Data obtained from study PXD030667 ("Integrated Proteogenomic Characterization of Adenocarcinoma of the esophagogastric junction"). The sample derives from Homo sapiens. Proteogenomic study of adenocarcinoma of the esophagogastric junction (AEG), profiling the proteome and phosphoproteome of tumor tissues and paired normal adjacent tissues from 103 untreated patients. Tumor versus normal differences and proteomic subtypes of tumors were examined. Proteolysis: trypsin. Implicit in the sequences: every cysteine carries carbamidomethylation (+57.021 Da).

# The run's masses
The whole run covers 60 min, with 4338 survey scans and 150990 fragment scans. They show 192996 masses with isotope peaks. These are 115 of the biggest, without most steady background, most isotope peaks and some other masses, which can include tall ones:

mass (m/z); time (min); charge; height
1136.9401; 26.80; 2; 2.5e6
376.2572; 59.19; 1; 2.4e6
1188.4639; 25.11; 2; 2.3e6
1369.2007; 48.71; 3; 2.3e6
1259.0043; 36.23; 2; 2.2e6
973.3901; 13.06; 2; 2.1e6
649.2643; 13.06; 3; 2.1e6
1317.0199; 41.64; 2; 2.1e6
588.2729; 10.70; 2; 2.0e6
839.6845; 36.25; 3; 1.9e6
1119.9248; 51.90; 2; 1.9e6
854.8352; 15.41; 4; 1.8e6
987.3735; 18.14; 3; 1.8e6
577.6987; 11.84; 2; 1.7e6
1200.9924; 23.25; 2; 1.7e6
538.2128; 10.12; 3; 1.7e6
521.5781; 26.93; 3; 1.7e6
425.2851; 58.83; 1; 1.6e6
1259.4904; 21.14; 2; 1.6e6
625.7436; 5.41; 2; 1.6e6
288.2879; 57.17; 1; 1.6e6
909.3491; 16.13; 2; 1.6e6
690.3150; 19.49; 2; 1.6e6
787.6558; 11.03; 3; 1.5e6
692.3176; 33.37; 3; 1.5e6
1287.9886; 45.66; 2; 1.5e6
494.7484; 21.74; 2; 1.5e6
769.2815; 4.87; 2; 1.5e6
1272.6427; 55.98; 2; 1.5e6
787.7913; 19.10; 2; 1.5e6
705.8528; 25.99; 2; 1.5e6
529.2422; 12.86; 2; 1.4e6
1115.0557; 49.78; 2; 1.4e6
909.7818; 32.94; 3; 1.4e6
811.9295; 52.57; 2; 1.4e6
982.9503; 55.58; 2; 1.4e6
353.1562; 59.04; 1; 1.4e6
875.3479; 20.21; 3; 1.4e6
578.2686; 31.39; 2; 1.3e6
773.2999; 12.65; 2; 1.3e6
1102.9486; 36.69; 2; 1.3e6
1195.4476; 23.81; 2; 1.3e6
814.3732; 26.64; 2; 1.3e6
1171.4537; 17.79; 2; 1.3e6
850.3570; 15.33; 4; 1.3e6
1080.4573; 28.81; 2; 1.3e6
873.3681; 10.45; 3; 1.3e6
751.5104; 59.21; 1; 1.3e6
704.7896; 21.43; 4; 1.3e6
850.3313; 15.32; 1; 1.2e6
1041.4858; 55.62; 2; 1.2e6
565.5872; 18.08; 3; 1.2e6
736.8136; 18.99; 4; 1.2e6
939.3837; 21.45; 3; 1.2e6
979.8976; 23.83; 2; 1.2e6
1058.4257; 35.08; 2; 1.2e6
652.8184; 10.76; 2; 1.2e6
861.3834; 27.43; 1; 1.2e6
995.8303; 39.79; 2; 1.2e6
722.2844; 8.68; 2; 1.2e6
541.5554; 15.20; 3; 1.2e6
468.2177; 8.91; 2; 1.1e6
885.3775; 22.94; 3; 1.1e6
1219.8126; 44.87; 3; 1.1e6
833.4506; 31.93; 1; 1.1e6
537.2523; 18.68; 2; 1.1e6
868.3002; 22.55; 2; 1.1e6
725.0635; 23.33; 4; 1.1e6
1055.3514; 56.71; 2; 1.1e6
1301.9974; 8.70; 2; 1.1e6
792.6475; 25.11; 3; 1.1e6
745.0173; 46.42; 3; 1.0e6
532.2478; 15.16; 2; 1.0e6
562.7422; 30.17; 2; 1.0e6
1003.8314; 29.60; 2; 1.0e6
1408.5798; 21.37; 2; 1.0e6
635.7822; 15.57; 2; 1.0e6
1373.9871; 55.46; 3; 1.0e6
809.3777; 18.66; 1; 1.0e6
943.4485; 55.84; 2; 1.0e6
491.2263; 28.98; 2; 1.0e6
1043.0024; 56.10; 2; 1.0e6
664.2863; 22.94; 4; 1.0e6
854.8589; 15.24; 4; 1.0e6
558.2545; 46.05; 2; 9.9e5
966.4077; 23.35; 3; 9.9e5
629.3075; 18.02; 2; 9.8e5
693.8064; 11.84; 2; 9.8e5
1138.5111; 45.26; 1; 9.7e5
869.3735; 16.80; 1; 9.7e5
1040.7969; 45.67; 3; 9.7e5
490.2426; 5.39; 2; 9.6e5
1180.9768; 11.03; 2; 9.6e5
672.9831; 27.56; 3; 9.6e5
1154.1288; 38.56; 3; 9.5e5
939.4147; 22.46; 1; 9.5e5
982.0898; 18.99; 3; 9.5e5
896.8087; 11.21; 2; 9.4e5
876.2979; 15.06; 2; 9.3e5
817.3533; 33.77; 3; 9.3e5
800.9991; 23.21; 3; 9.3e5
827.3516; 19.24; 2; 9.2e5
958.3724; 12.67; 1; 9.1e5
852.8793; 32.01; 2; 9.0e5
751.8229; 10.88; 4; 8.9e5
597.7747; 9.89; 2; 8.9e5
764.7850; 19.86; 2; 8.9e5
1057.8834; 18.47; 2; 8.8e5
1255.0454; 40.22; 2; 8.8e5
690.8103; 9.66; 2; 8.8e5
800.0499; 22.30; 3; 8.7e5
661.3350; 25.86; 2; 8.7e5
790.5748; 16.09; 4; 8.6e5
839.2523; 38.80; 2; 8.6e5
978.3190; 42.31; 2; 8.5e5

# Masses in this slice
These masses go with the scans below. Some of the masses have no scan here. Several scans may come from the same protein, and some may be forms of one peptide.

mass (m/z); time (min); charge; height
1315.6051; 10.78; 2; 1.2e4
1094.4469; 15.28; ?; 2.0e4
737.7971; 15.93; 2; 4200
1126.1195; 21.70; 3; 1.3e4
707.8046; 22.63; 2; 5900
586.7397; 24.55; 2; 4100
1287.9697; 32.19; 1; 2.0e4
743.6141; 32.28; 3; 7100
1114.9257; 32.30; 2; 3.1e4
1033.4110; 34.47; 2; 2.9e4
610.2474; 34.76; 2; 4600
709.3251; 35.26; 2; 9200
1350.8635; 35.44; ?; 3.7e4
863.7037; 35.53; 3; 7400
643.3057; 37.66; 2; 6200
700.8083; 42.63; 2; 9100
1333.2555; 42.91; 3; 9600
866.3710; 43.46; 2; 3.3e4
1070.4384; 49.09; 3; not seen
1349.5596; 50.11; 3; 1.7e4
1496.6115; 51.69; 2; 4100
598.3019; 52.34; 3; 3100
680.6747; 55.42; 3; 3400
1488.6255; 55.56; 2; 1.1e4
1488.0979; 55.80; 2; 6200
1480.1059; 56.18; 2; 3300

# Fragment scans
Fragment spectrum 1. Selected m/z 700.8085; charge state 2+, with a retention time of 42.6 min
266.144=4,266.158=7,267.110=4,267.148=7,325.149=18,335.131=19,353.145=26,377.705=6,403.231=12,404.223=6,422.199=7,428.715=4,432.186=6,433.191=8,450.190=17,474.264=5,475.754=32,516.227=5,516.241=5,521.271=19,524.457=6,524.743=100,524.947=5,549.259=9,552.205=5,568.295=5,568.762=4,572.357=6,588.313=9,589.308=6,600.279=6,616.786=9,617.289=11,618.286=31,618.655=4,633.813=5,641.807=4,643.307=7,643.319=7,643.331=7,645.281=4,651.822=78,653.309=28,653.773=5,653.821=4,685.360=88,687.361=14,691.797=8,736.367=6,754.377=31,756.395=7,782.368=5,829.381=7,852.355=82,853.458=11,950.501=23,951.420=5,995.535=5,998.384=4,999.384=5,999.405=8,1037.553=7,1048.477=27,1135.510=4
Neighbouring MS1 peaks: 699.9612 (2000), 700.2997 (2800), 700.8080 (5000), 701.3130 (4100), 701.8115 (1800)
Top candidate: [-17.0265]-QGPSPVS[+79.9663]PNALDR (99%)
From: Disabled homolog 2-interacting protein (DAB2IP, Q5VWQ8)
Assigned peaks: 524.743 -> y9^2, 685.360 -> y6, 852.355 -> y7, 651.822 -> prec-H3PO4^2, 475.754 -> y9-H3PO4^2, 618.286 -> b7-H3PO4, 754.377 -> y7-H3PO4, 1048.477 -> y9, 353.145 -> b4, 950.501 -> y9-H3PO4, 521.271 -> a6, 335.131 -> b4-H2O, 325.149 -> a4, 450.190 -> b5, 403.231 -> y3, 617.289 -> y11^2 13C, 853.458 -> y8-H3PO4, 549.259 -> b6, 616.786 -> y11^2, 588.313 -> y5, 691.797 -> prec-H2O^2, 1037.553 -> y10-H3PO4, 829.381 -> b9-H3PO4, 422.199 -> a5, 432.186 -> b5-H2O, 516.227 -> y9-NH3^2, 951.420 -> y8, 474.264 -> y4, 999.384 -> b10 13C, 998.384 -> b10, 1135.510 -> y10

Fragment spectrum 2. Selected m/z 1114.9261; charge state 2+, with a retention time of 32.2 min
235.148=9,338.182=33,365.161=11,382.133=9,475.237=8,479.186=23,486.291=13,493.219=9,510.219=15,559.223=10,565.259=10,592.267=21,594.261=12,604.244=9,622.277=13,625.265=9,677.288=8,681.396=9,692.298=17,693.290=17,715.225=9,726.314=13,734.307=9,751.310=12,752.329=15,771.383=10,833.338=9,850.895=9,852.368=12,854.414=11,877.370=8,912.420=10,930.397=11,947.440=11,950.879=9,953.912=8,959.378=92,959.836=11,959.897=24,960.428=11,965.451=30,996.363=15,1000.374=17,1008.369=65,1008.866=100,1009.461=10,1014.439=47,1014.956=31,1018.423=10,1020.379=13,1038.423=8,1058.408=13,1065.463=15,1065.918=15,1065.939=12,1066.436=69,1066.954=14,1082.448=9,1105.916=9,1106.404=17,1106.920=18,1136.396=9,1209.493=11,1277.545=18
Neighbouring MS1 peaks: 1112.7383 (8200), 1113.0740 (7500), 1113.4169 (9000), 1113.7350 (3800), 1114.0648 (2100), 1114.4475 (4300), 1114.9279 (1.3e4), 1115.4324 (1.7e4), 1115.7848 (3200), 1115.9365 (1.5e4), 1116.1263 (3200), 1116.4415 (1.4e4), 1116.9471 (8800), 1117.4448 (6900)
Top candidate: NVPHEDICEDS[+79.9663]DIDGDYR (90%)
From: Importin subunit alpha-3 (KPNA4, O00629)
Assigned peaks: 1008.866 -> y16^2 13C, 959.378 -> y16-H3PO4^2, 1008.369 -> y16^2, 338.182 -> y2, 479.186 -> int PHED, 692.298 -> b6, 1106.404 -> prec-NH3^2, 1020.379 -> y8, 1065.939 -> prec-H3PO4^2, 959.836 -> y15^2, 1209.493 -> b10, 625.265 -> y5, 382.133 -> int HED, 1105.916 -> prec-H2O^2

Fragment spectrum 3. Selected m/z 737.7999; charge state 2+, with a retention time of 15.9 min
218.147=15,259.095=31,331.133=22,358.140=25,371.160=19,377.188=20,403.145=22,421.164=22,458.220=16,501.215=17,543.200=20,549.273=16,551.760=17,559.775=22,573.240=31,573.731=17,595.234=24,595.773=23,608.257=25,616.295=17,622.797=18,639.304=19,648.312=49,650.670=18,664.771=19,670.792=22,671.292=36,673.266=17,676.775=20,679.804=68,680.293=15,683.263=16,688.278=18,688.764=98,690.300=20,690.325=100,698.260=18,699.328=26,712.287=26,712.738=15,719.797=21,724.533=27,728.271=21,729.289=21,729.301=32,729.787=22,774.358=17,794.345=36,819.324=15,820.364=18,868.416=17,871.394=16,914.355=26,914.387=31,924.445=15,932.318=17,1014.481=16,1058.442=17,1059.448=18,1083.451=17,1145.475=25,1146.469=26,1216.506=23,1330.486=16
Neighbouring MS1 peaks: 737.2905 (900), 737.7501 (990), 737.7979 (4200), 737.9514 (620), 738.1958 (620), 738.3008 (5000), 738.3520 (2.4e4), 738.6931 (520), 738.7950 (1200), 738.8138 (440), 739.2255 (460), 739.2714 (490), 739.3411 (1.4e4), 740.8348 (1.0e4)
Top candidate: EEASGSS[+79.9663]VTAEEAK (90%) or EEASGS[+79.9663]SVTAEEAK (5%)
The doubt is over which residue is modified.
From: X-ray repair cross-complementing protein 5 (XRCC5, P13010)
Assigned peaks (top candidate): 648.312 -> y6, 729.301 -> b8-H3PO4, 573.240 -> y11^2, 914.387 -> y8, 259.095 -> b2, 1146.469 -> y11 13C, 1145.475 -> y11, 1216.506 -> y12, 559.775 -> y12-H3PO4^2, 729.787 -> prec-NH3^2 13C, 729.289 -> prec-NH3^2, 543.200 -> b6-H2O, 664.771 -> y13-NH3^2, 1059.448 -> y10 13C, 501.215 -> y9^2, 673.266 -> y13^2, 1058.442 -> y10, 458.220 -> y4-H2O, 218.147 -> y2

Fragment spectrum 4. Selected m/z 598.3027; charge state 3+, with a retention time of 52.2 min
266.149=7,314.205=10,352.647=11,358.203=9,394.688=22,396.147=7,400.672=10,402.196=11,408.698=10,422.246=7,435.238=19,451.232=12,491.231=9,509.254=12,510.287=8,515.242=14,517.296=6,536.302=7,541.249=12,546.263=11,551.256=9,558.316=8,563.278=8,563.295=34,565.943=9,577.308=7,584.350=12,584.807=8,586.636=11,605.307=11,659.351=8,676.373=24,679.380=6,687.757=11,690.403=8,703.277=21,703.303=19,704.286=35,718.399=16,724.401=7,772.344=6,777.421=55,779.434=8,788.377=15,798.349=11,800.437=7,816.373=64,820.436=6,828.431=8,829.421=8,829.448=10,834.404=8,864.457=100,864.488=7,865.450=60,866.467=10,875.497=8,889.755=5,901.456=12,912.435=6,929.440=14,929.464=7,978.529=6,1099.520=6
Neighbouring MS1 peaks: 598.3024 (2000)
Top candidate: GRT[+79.9663]PPNLLSTLQYPR (99%)
From: Disabled homolog 2-interacting protein (DAB2IP, Q5VWQ8)
Assigned peaks: 864.457 -> y7, 816.373 -> b7, 777.421 -> y6, 563.295 -> y4, 676.373 -> y5, 703.303 -> b6, 435.238 -> y3, 718.399 -> b7-H3PO4, 546.263 -> y4-NH3, 605.307 -> b6-H3PO4, 408.698 -> b7^2, 510.287 -> b10-H3PO4^2, 659.351 -> y5-NH3, 929.464 -> b8, 1099.520 -> b10-H2O, 912.435 -> b8-NH3

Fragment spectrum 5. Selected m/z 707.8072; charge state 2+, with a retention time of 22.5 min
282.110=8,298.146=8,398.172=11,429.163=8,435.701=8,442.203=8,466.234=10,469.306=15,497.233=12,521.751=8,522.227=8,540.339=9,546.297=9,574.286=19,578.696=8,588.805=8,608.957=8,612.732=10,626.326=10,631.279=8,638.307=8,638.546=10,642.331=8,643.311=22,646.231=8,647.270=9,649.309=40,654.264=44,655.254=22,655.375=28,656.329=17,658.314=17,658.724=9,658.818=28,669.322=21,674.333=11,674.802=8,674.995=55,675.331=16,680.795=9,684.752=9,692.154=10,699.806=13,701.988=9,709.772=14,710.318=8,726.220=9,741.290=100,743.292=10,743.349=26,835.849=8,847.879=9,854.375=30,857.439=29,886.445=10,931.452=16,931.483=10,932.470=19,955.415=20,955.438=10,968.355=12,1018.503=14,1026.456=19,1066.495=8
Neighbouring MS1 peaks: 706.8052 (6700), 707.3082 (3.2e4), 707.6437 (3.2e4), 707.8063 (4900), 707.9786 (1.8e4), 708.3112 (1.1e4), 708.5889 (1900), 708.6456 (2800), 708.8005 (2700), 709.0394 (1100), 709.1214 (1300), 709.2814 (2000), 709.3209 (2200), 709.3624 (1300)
Top candidate: ETSAATLSPGASS[+79.9663]R (40%) or ETSAATLSPGAS[+79.9663]SR (40%) or ETSAATLS[+79.9663]PGASSR (5%)
The doubt is over which residue is modified.
From: Testis-expressed protein 264 (TEX264, Q9Y6I9)
Assigned peaks (top candidate): 741.290 -> y7, 654.264 -> y6, 854.375 -> y8, 857.439 -> y9-H3PO4, 658.818 -> prec-H3PO4^2, 743.349 -> b8-H2O, 643.311 -> y7-H3PO4, 955.415 -> y9, 1026.456 -> y10, 656.329 -> b7-H2O, 674.333 -> b7

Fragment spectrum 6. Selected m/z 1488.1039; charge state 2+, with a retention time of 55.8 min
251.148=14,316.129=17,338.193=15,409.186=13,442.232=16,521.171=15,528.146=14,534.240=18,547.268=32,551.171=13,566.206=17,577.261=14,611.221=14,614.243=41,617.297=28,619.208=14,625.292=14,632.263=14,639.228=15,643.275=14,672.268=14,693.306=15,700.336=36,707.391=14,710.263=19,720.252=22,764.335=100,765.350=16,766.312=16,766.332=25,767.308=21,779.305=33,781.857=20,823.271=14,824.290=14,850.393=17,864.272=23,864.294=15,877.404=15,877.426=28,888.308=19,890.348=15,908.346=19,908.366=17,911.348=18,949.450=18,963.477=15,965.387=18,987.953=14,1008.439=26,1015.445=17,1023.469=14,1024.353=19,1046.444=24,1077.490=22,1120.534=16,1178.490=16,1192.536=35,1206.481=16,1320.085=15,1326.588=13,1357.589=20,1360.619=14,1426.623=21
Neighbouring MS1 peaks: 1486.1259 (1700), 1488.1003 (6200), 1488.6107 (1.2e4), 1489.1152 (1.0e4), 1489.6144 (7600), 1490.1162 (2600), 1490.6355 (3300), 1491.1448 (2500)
Top candidate: [-17.0265]-QEPLGS[+79.9663]DSEGVNCLAYDEAIM[+15.9949]AQQDR (65%) or [-17.0265]-QEPLGSDS[+79.9663]EGVNCLAYDEAIM[+15.9949]AQQDR (25%)
The doubt is over which residue is modified.
From: Ubiquitin thioesterase OTUB1 (OTUB1, Q96FW1)
Assigned peaks (top candidate): 764.335 -> y6, 700.336 -> y6-CH4SO, 1192.536 -> y10, 779.305 -> b8-H3PO4, 877.426 -> y7, 617.297 -> y5, 1077.490 -> y9, 1426.623 -> y12, 965.387 -> b10-H3PO4, 908.366 -> b9-H3PO4, 1178.490 -> b12-H3PO4, 577.261 -> b6-H3PO4

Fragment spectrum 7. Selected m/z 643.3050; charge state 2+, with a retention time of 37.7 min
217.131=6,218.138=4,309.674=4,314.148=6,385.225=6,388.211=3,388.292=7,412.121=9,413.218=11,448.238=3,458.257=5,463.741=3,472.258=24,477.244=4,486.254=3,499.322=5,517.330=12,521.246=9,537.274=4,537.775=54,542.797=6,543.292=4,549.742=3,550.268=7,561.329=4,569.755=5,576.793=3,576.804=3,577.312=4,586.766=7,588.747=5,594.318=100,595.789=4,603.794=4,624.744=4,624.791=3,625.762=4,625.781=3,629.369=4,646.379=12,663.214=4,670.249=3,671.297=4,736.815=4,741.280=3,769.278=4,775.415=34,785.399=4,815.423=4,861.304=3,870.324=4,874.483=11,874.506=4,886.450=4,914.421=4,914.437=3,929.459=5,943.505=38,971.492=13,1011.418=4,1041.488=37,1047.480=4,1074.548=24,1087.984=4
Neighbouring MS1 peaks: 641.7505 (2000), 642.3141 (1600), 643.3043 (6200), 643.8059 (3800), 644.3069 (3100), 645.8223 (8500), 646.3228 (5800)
Top candidate: LMS[+79.9663]VEEELKK (99%)
From: Disabled homolog 2-interacting protein (DAB2IP, Q5VWQ8)
Assigned peaks: 594.318 -> prec-H3PO4^2, 537.775 -> y9-H3PO4^2, 943.505 -> y8-H3PO4, 1041.488 -> y8, 775.415 -> y6, 472.258 -> y8-H3PO4^2, 1074.548 -> y9-H3PO4, 646.379 -> y5, 517.330 -> y4, 413.218 -> b4-H3PO4, 874.483 -> y7, 521.246 -> y8^2, 586.766 -> y9^2, 388.292 -> y3, 314.148 -> b3-H3PO4, 499.322 -> y4-H2O, 671.297 -> b6-H3PO4, 1011.418 -> b8, 769.278 -> b6, 388.211 -> y6^2

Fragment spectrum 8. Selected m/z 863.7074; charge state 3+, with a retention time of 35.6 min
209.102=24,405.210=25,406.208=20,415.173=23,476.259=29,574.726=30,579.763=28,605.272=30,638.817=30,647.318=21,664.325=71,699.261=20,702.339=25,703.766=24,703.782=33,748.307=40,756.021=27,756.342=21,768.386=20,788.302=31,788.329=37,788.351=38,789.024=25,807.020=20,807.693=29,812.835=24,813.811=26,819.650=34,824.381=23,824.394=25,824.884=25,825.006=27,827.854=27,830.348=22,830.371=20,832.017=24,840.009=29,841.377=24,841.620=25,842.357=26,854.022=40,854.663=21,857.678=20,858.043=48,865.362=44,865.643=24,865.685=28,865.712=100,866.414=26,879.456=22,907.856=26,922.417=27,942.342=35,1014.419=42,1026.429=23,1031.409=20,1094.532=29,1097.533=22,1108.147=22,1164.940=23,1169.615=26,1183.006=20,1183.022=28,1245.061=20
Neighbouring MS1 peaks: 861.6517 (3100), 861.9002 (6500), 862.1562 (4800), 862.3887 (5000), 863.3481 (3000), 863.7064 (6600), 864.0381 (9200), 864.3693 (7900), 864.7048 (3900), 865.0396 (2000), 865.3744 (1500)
Top candidate: EPHS[+79.9663]PADQPEQQAESTLTSAETR (90%)
From: Zinc finger protein 106 (ZNF106, Q9H2Y7)
Assigned peaks: 664.325 -> y6, 858.043 -> prec-NH3^3, 748.307 -> b13^2, 942.342 -> b8, 638.817 -> y12-NH3^2, 1094.532 -> y10, 405.210 -> y3, 702.339 -> y13-H2O^2, 824.394 -> y15^2, 703.766 -> b12-H2O^2, 647.318 -> y12^2, 699.261 -> b6

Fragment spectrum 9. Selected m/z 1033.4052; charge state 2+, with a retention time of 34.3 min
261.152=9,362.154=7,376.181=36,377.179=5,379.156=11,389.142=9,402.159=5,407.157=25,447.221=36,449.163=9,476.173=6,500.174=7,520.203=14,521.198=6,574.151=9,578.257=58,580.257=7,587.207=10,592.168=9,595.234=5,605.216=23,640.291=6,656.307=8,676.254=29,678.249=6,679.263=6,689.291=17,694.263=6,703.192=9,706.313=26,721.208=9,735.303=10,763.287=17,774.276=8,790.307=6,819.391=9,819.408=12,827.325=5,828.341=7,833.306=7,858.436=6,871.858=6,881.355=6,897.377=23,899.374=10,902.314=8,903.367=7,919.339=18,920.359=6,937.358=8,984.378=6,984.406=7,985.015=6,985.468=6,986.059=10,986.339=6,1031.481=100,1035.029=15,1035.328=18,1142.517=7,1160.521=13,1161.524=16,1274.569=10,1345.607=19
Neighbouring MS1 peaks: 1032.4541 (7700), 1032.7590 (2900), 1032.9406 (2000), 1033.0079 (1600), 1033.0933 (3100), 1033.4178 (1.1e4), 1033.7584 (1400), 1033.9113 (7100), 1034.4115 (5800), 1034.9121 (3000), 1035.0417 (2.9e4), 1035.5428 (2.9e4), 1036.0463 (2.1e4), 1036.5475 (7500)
Top candidate: S[+79.9663]SSYSEANEPDLQMAN[+0.9840]GGK (80%)
From: Disabled homolog 2-interacting protein (DAB2IP, Q5VWQ8), if the peptide is right
Assigned peaks: 1031.481 -> y10, 578.257 -> y6, 376.181 -> y4, 447.221 -> y5, 706.313 -> y7, 407.157 -> b4-H3PO4, 897.377 -> y17-H2O^2, 1345.607 -> y13, 1035.328 -> b9, 689.291 -> y7-NH3, 1161.524 -> y11 13C, 1160.521 -> y11, 819.408 -> y8, 1274.569 -> y12, 261.152 -> y3, 703.192 -> b6-H2O, 574.151 -> b5-H2O, 592.168 -> b5, 721.208 -> b6, 656.307 -> int PDLQMA, 937.358 -> b9-H3PO4, 1142.517 -> y11-H2O, 984.406 -> prec-H3PO4^2, 694.263 -> b7-H3PO4, 402.159 -> int SEAN

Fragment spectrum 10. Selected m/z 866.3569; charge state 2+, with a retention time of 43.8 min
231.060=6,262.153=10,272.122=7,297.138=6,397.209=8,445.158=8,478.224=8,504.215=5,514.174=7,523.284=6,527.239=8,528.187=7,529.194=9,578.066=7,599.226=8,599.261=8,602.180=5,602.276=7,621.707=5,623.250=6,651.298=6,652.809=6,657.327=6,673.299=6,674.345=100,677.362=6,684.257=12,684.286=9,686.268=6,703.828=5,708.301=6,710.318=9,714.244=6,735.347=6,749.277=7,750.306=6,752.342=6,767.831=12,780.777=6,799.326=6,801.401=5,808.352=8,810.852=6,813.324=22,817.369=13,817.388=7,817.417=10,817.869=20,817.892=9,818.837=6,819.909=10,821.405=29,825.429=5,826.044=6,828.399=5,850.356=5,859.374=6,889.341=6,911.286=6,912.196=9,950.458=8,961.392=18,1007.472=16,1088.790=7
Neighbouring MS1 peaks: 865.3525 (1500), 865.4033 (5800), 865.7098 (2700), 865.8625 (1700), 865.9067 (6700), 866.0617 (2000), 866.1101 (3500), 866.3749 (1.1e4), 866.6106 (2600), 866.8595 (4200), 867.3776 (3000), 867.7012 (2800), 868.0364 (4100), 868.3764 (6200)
Top candidate: no confident match

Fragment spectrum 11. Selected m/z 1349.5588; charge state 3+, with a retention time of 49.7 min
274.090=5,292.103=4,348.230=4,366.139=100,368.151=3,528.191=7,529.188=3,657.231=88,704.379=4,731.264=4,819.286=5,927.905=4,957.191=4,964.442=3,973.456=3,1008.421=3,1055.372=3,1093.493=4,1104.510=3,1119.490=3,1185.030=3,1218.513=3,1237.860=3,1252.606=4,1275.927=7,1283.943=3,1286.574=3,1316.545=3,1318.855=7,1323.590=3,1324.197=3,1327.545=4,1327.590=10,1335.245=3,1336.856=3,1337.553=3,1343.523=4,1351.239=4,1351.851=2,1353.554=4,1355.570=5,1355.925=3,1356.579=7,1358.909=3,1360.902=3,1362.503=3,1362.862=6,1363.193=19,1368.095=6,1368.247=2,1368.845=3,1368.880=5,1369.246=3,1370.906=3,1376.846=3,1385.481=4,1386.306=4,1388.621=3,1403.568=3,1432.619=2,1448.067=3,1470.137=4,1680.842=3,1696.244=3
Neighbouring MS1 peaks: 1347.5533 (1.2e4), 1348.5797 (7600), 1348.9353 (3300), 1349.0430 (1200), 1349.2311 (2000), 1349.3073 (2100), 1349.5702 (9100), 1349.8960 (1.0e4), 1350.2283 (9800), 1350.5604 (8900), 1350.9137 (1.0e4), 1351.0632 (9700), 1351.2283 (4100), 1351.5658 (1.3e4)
Top candidate: unidentified

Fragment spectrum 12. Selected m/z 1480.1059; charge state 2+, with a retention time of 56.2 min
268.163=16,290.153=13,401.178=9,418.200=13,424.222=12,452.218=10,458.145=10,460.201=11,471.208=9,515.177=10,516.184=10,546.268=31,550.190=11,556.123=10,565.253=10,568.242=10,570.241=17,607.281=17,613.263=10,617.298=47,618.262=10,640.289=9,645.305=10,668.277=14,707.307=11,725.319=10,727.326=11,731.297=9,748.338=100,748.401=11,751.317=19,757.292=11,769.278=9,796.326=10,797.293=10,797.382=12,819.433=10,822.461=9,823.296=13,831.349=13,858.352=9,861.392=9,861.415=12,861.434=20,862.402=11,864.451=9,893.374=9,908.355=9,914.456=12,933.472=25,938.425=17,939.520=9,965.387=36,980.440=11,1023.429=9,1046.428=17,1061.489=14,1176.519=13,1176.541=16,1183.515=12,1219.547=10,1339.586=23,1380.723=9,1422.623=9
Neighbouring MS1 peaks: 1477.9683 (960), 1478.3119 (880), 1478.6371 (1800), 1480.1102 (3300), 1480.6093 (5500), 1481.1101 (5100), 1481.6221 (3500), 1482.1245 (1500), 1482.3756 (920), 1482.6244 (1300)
Top candidate: [-17.0265]-QEPLGS[+79.9663]DSEGVNCLAYDEAIMAQQDR (45%) or [-17.0265]-QEPLGSDS[+79.9663]EGVNCLAYDEAIMAQQDR (45%)
The doubt is over which residue is modified.
From: Ubiquitin thioesterase OTUB1 (OTUB1, Q96FW1)
Assigned peaks (top candidate): 748.338 -> y6, 617.298 -> y5, 965.387 -> b10-H3PO4, 546.268 -> y4, 1339.586 -> y11, 861.434 -> y7, 1176.541 -> y10, 268.163 -> int PLG, 1061.489 -> y9, 418.200 -> y3, 914.456 -> y8-H2O, 550.190 -> int PLGS[+79.9663]D, 908.355 -> b9-H3PO4, 401.178 -> y3-NH3

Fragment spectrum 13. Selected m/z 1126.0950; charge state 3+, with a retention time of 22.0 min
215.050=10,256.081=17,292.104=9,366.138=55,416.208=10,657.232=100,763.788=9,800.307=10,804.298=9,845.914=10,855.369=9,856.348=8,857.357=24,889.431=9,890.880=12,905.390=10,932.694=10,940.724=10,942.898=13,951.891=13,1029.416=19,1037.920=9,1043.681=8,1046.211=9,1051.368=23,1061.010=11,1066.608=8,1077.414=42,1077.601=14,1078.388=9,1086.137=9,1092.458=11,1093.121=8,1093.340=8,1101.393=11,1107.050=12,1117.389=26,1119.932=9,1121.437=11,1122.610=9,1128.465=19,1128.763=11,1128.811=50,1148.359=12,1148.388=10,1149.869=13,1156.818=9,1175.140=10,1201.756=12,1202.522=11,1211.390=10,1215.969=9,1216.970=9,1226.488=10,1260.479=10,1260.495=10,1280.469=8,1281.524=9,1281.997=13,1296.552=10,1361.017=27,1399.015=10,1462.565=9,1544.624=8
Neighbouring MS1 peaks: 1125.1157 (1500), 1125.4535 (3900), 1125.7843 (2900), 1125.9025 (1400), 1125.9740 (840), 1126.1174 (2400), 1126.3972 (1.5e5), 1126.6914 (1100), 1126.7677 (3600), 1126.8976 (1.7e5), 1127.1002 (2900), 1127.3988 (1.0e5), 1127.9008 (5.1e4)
Top candidate: unidentified

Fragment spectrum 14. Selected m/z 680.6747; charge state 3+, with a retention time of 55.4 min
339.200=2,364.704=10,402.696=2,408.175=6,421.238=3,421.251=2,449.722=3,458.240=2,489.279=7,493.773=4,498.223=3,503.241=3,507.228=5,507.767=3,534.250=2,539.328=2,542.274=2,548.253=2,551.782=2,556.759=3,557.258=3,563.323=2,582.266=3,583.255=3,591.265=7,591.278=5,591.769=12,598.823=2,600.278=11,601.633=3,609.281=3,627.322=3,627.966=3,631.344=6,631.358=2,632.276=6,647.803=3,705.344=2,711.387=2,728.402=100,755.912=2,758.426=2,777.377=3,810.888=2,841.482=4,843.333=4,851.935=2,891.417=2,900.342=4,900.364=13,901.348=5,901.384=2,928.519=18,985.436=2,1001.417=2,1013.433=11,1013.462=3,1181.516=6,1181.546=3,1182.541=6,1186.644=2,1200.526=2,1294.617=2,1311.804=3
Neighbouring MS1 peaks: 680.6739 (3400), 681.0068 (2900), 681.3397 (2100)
Top candidate: ERNS[+79.9663]YLGLVSLPAASVAGR (75%) or ERNSY[+79.9663]LGLVSLPAASVAGR (25%)
The doubt is over which residue is modified.
From: Disabled homolog 2-interacting protein (DAB2IP, Q5VWQ8)
Assigned peaks (top candidate): 728.402 -> y8, 928.519 -> y10, 900.364 -> b7, 591.769 -> b10-NH3^2, 600.278 -> b10^2, 1013.433 -> b8, 364.704 -> y8^2, 591.265 -> b10-H2O^2, 489.279 -> y5, 1182.541 -> b10-NH3, 632.276 -> b5-H3PO4, 507.228 -> b8^2, 841.482 -> y9, 843.333 -> b6, 507.767 -> b9-H3PO4^2, 557.258 -> b9^2 13C, 1181.546 -> b10-H2O, 498.223 -> b8-H2O^2, 647.803 -> b11-H2O^2, 556.759 -> b9^2, 458.240 -> b8-H3PO4^2, 1294.617 -> b11-H2O, 810.888 -> b15-H2O^2, 421.251 -> y9^2, 705.344 -> b12^2, 548.253 -> b9-NH3^2, 631.358 -> y7, 711.387 -> y8-NH3

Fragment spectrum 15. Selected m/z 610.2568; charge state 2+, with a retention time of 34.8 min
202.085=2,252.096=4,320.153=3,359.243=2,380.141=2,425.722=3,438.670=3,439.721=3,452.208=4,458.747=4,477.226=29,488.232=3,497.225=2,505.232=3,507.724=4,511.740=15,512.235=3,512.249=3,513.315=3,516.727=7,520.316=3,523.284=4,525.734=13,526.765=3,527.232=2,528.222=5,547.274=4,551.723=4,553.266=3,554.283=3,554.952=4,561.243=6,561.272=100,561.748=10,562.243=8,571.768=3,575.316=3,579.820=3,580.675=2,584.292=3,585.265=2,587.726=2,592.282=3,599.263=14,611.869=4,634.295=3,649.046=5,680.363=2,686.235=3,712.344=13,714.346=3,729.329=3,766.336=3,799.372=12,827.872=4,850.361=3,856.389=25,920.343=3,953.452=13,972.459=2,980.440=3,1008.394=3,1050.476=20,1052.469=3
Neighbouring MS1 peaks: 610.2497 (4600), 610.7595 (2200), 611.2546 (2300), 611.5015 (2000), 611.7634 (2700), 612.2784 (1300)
Top candidate: VS[+79.9663]PGSLYTCR (99%)
From: Phosphatidylinositol N-acetylglucosaminyltransferase subunit A (PIGA, P37287)
Assigned peaks: 561.272 -> prec-H3PO4^2, 477.226 -> y8^2, 856.389 -> y7, 511.740 -> y9-H3PO4^2, 599.263 -> y4, 953.452 -> y8, 712.344 -> y5, 799.372 -> y6, 523.284 -> b6-H3PO4, 551.723 -> y9-H2O^2

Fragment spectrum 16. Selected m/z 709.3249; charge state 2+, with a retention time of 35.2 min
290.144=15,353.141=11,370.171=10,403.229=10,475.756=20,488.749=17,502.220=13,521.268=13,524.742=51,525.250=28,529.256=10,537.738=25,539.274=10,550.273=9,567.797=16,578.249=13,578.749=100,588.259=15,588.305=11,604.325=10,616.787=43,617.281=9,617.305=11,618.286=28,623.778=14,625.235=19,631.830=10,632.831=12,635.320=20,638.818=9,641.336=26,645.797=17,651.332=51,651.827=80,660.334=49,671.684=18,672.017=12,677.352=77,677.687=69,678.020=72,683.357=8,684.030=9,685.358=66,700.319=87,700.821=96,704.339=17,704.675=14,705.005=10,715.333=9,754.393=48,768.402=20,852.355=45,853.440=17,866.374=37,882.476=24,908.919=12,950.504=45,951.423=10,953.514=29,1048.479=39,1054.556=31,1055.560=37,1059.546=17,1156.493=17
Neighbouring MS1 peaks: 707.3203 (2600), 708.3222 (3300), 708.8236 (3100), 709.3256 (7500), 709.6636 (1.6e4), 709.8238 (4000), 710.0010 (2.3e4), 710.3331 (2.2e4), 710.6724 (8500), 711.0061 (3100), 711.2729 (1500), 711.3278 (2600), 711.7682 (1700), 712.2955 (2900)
Against scan 1, this peptide measures about 17.03 Da heavier. Shared peaks include that scan's y3, y5, y6, y7, y8, y9, y9^2 and y11^2. Moved by the same mass: scan 1's b4 to 370.171.
Top candidate: QGPSPVS[+79.9663]PNALDR (99%)
From: Disabled homolog 2-interacting protein (DAB2IP, Q5VWQ8)
Assigned peaks: 700.821 -> prec-H2O^2 13C, 700.319 -> prec-H2O^2, 685.358 -> y6, 524.742 -> y9^2, 660.334 -> prec-H3PO4^2, 852.355 -> y7, 950.504 -> y9-H3PO4, 616.787 -> y11^2, 1048.479 -> y9, 475.756 -> y9-H3PO4^2, 853.440 -> y8-H3PO4, 567.797 -> y11-H3PO4^2, 290.144 -> y2, 588.305 -> y5, 353.141 -> b4-NH3, 370.171 -> b4, 403.229 -> y3, 951.423 -> y8

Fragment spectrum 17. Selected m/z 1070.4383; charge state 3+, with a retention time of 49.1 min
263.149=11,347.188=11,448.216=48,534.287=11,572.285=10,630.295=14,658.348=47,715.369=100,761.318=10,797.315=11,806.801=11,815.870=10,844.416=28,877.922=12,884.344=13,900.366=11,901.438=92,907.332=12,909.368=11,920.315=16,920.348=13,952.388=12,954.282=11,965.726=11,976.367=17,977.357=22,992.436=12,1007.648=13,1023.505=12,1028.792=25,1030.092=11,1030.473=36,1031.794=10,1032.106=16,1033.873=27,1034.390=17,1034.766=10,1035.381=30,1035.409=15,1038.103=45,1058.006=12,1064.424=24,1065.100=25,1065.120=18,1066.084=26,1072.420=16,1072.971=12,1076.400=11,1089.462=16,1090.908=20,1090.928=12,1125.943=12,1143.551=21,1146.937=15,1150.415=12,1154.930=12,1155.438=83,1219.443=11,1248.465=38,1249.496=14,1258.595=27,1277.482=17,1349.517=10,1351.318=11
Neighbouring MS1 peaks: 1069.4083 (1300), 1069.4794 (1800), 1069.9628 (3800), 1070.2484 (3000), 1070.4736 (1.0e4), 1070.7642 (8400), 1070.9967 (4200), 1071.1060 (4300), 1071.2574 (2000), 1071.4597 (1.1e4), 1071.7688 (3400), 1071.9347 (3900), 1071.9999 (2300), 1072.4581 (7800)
Top candidate: SEHSYSESGAS[+79.9663]GSSFEELDLEGEGPLGESR (20%) or S[+79.9663]EHSYSESGASGSSFEELDLEGEGPLGESR (20%) or SEHSYSESGASGS[+79.9663]SFEELDLEGEGPLGESR (20%) or SEHSYSESGASGSS[+79.9663]FEELDLEGEGPLGESR (15%)
The doubt is over which residue is modified.
From: Testis-expressed protein 264 (TEX264, Q9Y6I9), if the peptide is right
Assigned peaks (top candidate): 715.369 -> y7, 901.438 -> y9, 448.216 -> y4, 658.348 -> y6, 1248.465 -> b13-H3PO4, 1030.473 -> y10, 844.416 -> y8, 1033.873 -> b19^2, 1258.595 -> y12, 1064.424 -> prec-H2O^3, 1143.551 -> y11, 976.367 -> b18^2, 1035.409 -> b10, 1154.930 -> b21^2, 907.332 -> b8, 572.285 -> y11^2

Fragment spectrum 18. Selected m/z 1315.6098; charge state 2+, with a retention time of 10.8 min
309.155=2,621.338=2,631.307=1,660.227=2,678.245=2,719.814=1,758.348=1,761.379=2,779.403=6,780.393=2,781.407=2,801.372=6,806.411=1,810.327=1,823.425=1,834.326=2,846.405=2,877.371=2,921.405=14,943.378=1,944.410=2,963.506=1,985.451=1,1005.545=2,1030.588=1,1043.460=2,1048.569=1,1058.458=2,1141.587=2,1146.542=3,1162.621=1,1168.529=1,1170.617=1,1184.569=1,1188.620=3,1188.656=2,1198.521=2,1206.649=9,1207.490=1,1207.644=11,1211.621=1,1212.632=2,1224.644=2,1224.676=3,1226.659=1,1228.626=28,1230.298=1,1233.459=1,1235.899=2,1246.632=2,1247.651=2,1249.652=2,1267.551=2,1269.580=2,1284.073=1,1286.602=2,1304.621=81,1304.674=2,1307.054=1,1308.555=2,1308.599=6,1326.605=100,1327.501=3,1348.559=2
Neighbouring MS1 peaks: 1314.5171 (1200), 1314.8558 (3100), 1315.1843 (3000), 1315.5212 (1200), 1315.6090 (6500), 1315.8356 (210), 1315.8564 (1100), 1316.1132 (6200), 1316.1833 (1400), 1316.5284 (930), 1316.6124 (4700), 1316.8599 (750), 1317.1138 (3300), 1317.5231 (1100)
Top candidate: none found

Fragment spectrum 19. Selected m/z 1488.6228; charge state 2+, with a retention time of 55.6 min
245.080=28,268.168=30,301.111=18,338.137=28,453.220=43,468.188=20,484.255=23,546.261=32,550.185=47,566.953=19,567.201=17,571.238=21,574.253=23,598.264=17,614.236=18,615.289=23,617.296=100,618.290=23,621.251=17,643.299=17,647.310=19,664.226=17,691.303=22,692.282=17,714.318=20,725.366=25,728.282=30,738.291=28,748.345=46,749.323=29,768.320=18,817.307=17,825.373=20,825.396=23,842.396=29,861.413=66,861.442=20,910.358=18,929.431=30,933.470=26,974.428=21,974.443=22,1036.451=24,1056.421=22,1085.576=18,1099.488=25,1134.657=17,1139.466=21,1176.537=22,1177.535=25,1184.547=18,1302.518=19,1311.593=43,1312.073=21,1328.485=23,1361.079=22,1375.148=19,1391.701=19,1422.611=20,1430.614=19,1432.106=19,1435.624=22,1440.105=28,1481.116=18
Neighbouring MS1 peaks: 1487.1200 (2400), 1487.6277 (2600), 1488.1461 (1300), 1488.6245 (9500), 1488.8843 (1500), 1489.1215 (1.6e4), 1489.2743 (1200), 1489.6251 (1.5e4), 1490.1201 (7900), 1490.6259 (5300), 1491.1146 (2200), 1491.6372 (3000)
Top candidate: QEPLGSDSEGVNCLAY[+79.9663]DEAIMAQQDR (25%) or QEPLGS[+79.9663]DSEGVNCLAYDEAIMAQQDR (15%) or QEPLGSDS[+79.9663]EGVNCLAYDEAIMAQQDR (15%)
The doubt is over which residue is modified.
From: Ubiquitin thioesterase OTUB1 (OTUB1, Q96FW1), if the peptide is right
Assigned peaks (top candidate): 617.296 -> y5, 861.413 -> y7, 748.345 -> y6, 546.261 -> y4, 338.137 -> b3-NH3, 1177.535 -> y10 13C, 1099.488 -> b11, 1176.537 -> y10, 1302.518 -> y23-H2O^2

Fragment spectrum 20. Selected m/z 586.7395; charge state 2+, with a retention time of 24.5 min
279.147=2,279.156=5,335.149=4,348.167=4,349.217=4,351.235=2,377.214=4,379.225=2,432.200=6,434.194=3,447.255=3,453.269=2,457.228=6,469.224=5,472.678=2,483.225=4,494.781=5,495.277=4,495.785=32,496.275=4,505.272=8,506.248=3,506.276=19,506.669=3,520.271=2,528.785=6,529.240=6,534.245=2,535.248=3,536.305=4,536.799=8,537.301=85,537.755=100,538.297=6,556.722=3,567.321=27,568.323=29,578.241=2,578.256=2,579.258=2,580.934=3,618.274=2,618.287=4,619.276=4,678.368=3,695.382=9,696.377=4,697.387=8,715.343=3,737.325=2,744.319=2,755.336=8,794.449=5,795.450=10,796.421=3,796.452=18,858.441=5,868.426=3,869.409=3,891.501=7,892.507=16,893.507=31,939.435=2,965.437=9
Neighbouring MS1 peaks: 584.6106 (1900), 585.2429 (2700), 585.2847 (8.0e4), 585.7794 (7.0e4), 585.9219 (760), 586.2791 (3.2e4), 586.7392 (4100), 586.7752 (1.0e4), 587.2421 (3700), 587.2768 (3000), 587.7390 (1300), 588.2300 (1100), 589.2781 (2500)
Top candidate: HS[+79.9663]IHWPCR (99%)
From: X-ray repair cross-complementing protein 5 (XRCC5, P13010)
Assigned peaks: 537.755 -> prec-H3PO4^2, 755.336 -> y5, 432.200 -> y3, 457.228 -> b4-H3PO4, 469.224 -> y7-H3PO4^2, 335.149 -> y2, 618.287 -> y4, 868.426 -> y6, 578.241 -> prec-NH3^2

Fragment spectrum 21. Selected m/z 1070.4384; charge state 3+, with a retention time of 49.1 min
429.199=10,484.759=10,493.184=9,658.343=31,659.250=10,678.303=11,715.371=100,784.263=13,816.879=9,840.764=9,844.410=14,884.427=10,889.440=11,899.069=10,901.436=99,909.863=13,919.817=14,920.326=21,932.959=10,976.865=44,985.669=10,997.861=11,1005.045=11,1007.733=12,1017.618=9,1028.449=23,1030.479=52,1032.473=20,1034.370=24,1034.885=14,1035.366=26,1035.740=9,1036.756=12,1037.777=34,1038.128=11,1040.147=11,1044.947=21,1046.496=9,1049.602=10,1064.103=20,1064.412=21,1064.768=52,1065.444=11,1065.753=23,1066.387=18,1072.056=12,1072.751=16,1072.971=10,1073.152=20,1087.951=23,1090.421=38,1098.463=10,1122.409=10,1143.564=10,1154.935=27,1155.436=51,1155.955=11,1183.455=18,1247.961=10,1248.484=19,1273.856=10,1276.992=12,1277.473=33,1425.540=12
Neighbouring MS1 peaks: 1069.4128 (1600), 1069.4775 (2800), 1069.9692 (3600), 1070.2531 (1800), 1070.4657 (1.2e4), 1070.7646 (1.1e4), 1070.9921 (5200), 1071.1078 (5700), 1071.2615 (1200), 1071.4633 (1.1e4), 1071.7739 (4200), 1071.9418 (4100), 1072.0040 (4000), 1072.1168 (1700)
Top candidate: S[+79.9663]EHSYSESGASGSSFEELDLEGEGPLGESR (30%) or SEHSYSESGASGSS[+79.9663]FEELDLEGEGPLGESR (15%) or SEHSYSESGASGS[+79.9663]SFEELDLEGEGPLGESR (10%) or SEHS[+79.9663]YSESGASGSSFEELDLEGEGPLGESR (10%)
The doubt is over which residue is modified.
From: Testis-expressed protein 264 (TEX264, Q9Y6I9), if the peptide is right
Assigned peaks (top candidate): 715.371 -> y7, 901.436 -> y9, 1030.479 -> y10, 1064.768 -> prec-NH3^3, 1155.436 -> b21^2 13C, 1090.421 -> b20^2, 1037.777 -> prec-H3PO4^3, 658.343 -> y6, 1154.935 -> b21^2, 920.326 -> b17^2 13C, 1248.484 -> b13-H3PO4, 1183.455 -> b22^2, 919.817 -> b17^2, 844.410 -> y8, 1143.564 -> y11, 1247.961 -> b23^2, 429.199 -> int LEGE, 884.427 -> y9-NH3

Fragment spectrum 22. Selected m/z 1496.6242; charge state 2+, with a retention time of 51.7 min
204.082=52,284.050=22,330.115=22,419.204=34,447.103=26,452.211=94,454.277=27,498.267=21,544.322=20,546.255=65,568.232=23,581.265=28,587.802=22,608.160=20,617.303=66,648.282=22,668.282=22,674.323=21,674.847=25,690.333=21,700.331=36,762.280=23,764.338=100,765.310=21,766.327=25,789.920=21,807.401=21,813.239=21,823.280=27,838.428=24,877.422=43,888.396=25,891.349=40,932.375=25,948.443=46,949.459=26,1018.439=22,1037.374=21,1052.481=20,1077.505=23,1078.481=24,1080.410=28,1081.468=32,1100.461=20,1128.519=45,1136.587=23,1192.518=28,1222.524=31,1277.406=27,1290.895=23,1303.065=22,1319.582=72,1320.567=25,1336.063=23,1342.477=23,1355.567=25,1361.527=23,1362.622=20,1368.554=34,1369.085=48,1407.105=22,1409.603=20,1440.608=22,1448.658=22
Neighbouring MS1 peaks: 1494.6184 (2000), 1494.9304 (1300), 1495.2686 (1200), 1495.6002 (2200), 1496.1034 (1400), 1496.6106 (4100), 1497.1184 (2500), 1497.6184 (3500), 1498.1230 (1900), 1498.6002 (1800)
Top candidate: QEPLGSDS[+79.9663]EGVNCLAYDEAIM[+15.9949]AQQDR (45%) or QEPLGS[+79.9663]DSEGVNCLAYDEAIM[+15.9949]AQQDR (45%)
The doubt is over which residue is modified.
From: Ubiquitin thioesterase OTUB1 (OTUB1, Q96FW1)
Assigned peaks (top candidate): 764.338 -> y6, 617.303 -> y5, 546.255 -> y4, 948.443 -> y8, 877.422 -> y7, 1081.468 -> b11-H3PO4, 1080.410 -> b10, 1192.518 -> y10, 1355.567 -> y11, 1077.505 -> y9, 1409.603 -> y12-NH3

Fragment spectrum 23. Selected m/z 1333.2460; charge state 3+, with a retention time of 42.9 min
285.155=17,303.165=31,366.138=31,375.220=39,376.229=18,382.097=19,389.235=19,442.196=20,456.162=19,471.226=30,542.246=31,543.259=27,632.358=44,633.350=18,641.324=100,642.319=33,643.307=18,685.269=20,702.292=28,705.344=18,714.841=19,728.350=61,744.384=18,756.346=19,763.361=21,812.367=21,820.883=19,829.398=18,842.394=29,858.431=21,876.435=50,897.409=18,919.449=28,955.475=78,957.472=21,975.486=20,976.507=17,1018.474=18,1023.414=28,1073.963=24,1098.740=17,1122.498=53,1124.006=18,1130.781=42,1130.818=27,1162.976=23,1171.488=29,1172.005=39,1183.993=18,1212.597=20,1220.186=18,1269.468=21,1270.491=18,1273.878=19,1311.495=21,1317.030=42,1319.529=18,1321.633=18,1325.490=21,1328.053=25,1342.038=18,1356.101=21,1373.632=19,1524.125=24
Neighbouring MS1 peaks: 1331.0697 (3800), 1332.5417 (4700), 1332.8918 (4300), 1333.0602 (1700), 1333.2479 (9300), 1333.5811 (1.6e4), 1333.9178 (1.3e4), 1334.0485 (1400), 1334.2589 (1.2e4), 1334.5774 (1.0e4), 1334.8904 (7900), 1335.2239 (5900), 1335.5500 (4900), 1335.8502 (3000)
Top candidate: unidentified

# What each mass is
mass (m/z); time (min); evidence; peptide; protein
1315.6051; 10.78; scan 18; unknown; -
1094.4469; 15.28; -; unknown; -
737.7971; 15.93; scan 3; EEASGSS[+79.9663]VTAEEAK (site uncertain); XRCC5
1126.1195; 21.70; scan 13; unknown; -
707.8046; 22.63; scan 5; ETSAATLSPGASS[+79.9663]R (site uncertain); TEX264
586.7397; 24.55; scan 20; HS[+79.9663]IHWPCR; XRCC5
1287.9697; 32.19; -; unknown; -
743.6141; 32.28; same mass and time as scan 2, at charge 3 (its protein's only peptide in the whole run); NVPHEDICEDS[+79.9663]DIDGDYR; KPNA4 (rests on one peptide)
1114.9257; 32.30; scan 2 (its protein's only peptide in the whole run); NVPHEDICEDS[+79.9663]DIDGDYR; KPNA4 (rests on one peptide)
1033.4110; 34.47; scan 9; S[+79.9663]SSYSEANEPDLQMAN[+0.9840]GGK (uncertain); DAB2IP, if the peptide is right
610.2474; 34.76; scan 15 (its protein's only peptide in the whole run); VS[+79.9663]PGSLYTCR; PIGA (rests on one peptide)
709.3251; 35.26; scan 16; QGPSPVS[+79.9663]PNALDR; DAB2IP
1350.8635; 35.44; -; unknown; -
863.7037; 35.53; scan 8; EPHS[+79.9663]PADQPEQQAESTLTSAETR; ZNF106
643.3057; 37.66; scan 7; LMS[+79.9663]VEEELKK; DAB2IP
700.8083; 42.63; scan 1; [-17.0265]-QGPSPVS[+79.9663]PNALDR; DAB2IP
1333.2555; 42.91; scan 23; unknown; -
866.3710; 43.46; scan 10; unknown; -
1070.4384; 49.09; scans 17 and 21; S[+79.9663]EHSYSESGASGSSFEELDLEGEGPLGESR (only a guess); TEX264, if the peptide is right
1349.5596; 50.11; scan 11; unknown; -
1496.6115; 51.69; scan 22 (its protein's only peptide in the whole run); QEPLGSDS[+79.9663]EGVNCLAYDEAIM[+15.9949]AQQDR (site uncertain); OTUB1 (rests on one peptide)
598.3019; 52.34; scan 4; GRT[+79.9663]PPNLLSTLQYPR; DAB2IP
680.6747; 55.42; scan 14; ERNS[+79.9663]YLGLVSLPAASVAGR (site uncertain); DAB2IP
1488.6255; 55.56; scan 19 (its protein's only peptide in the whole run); QEPLGSDSEGVNCLAY[+79.9663]DEAIMAQQDR (only a guess); OTUB1, if the peptide is right (rests on one peptide)
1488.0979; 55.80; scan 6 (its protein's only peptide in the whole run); [-17.0265]-QEPLGS[+79.9663]DSEGVNCLAYDEAIM[+15.9949]AQQDR (site uncertain); OTUB1 (rests on one peptide)
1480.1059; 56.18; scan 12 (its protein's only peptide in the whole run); [-17.0265]-QEPLGS[+79.9663]DSEGVNCLAYDEAIMAQQDR (site uncertain); OTUB1 (rests on one peptide)

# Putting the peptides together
- Scans 1, 4, 7, 14 and 16: 4 peptides of Disabled homolog 2-interacting protein (DAB2IP, Q5VWQ8). These scans cover residues 286-304, 933-947, 989-1001 and 1106-1115 of its 1189 residues. Scan 9 may belong here too.
- Scans 3 and 20: 2 peptides of X-ray repair cross-complementing protein 5 (XRCC5, P13010). These scans cover residues 243-250 and 689-702 of its 732 residues.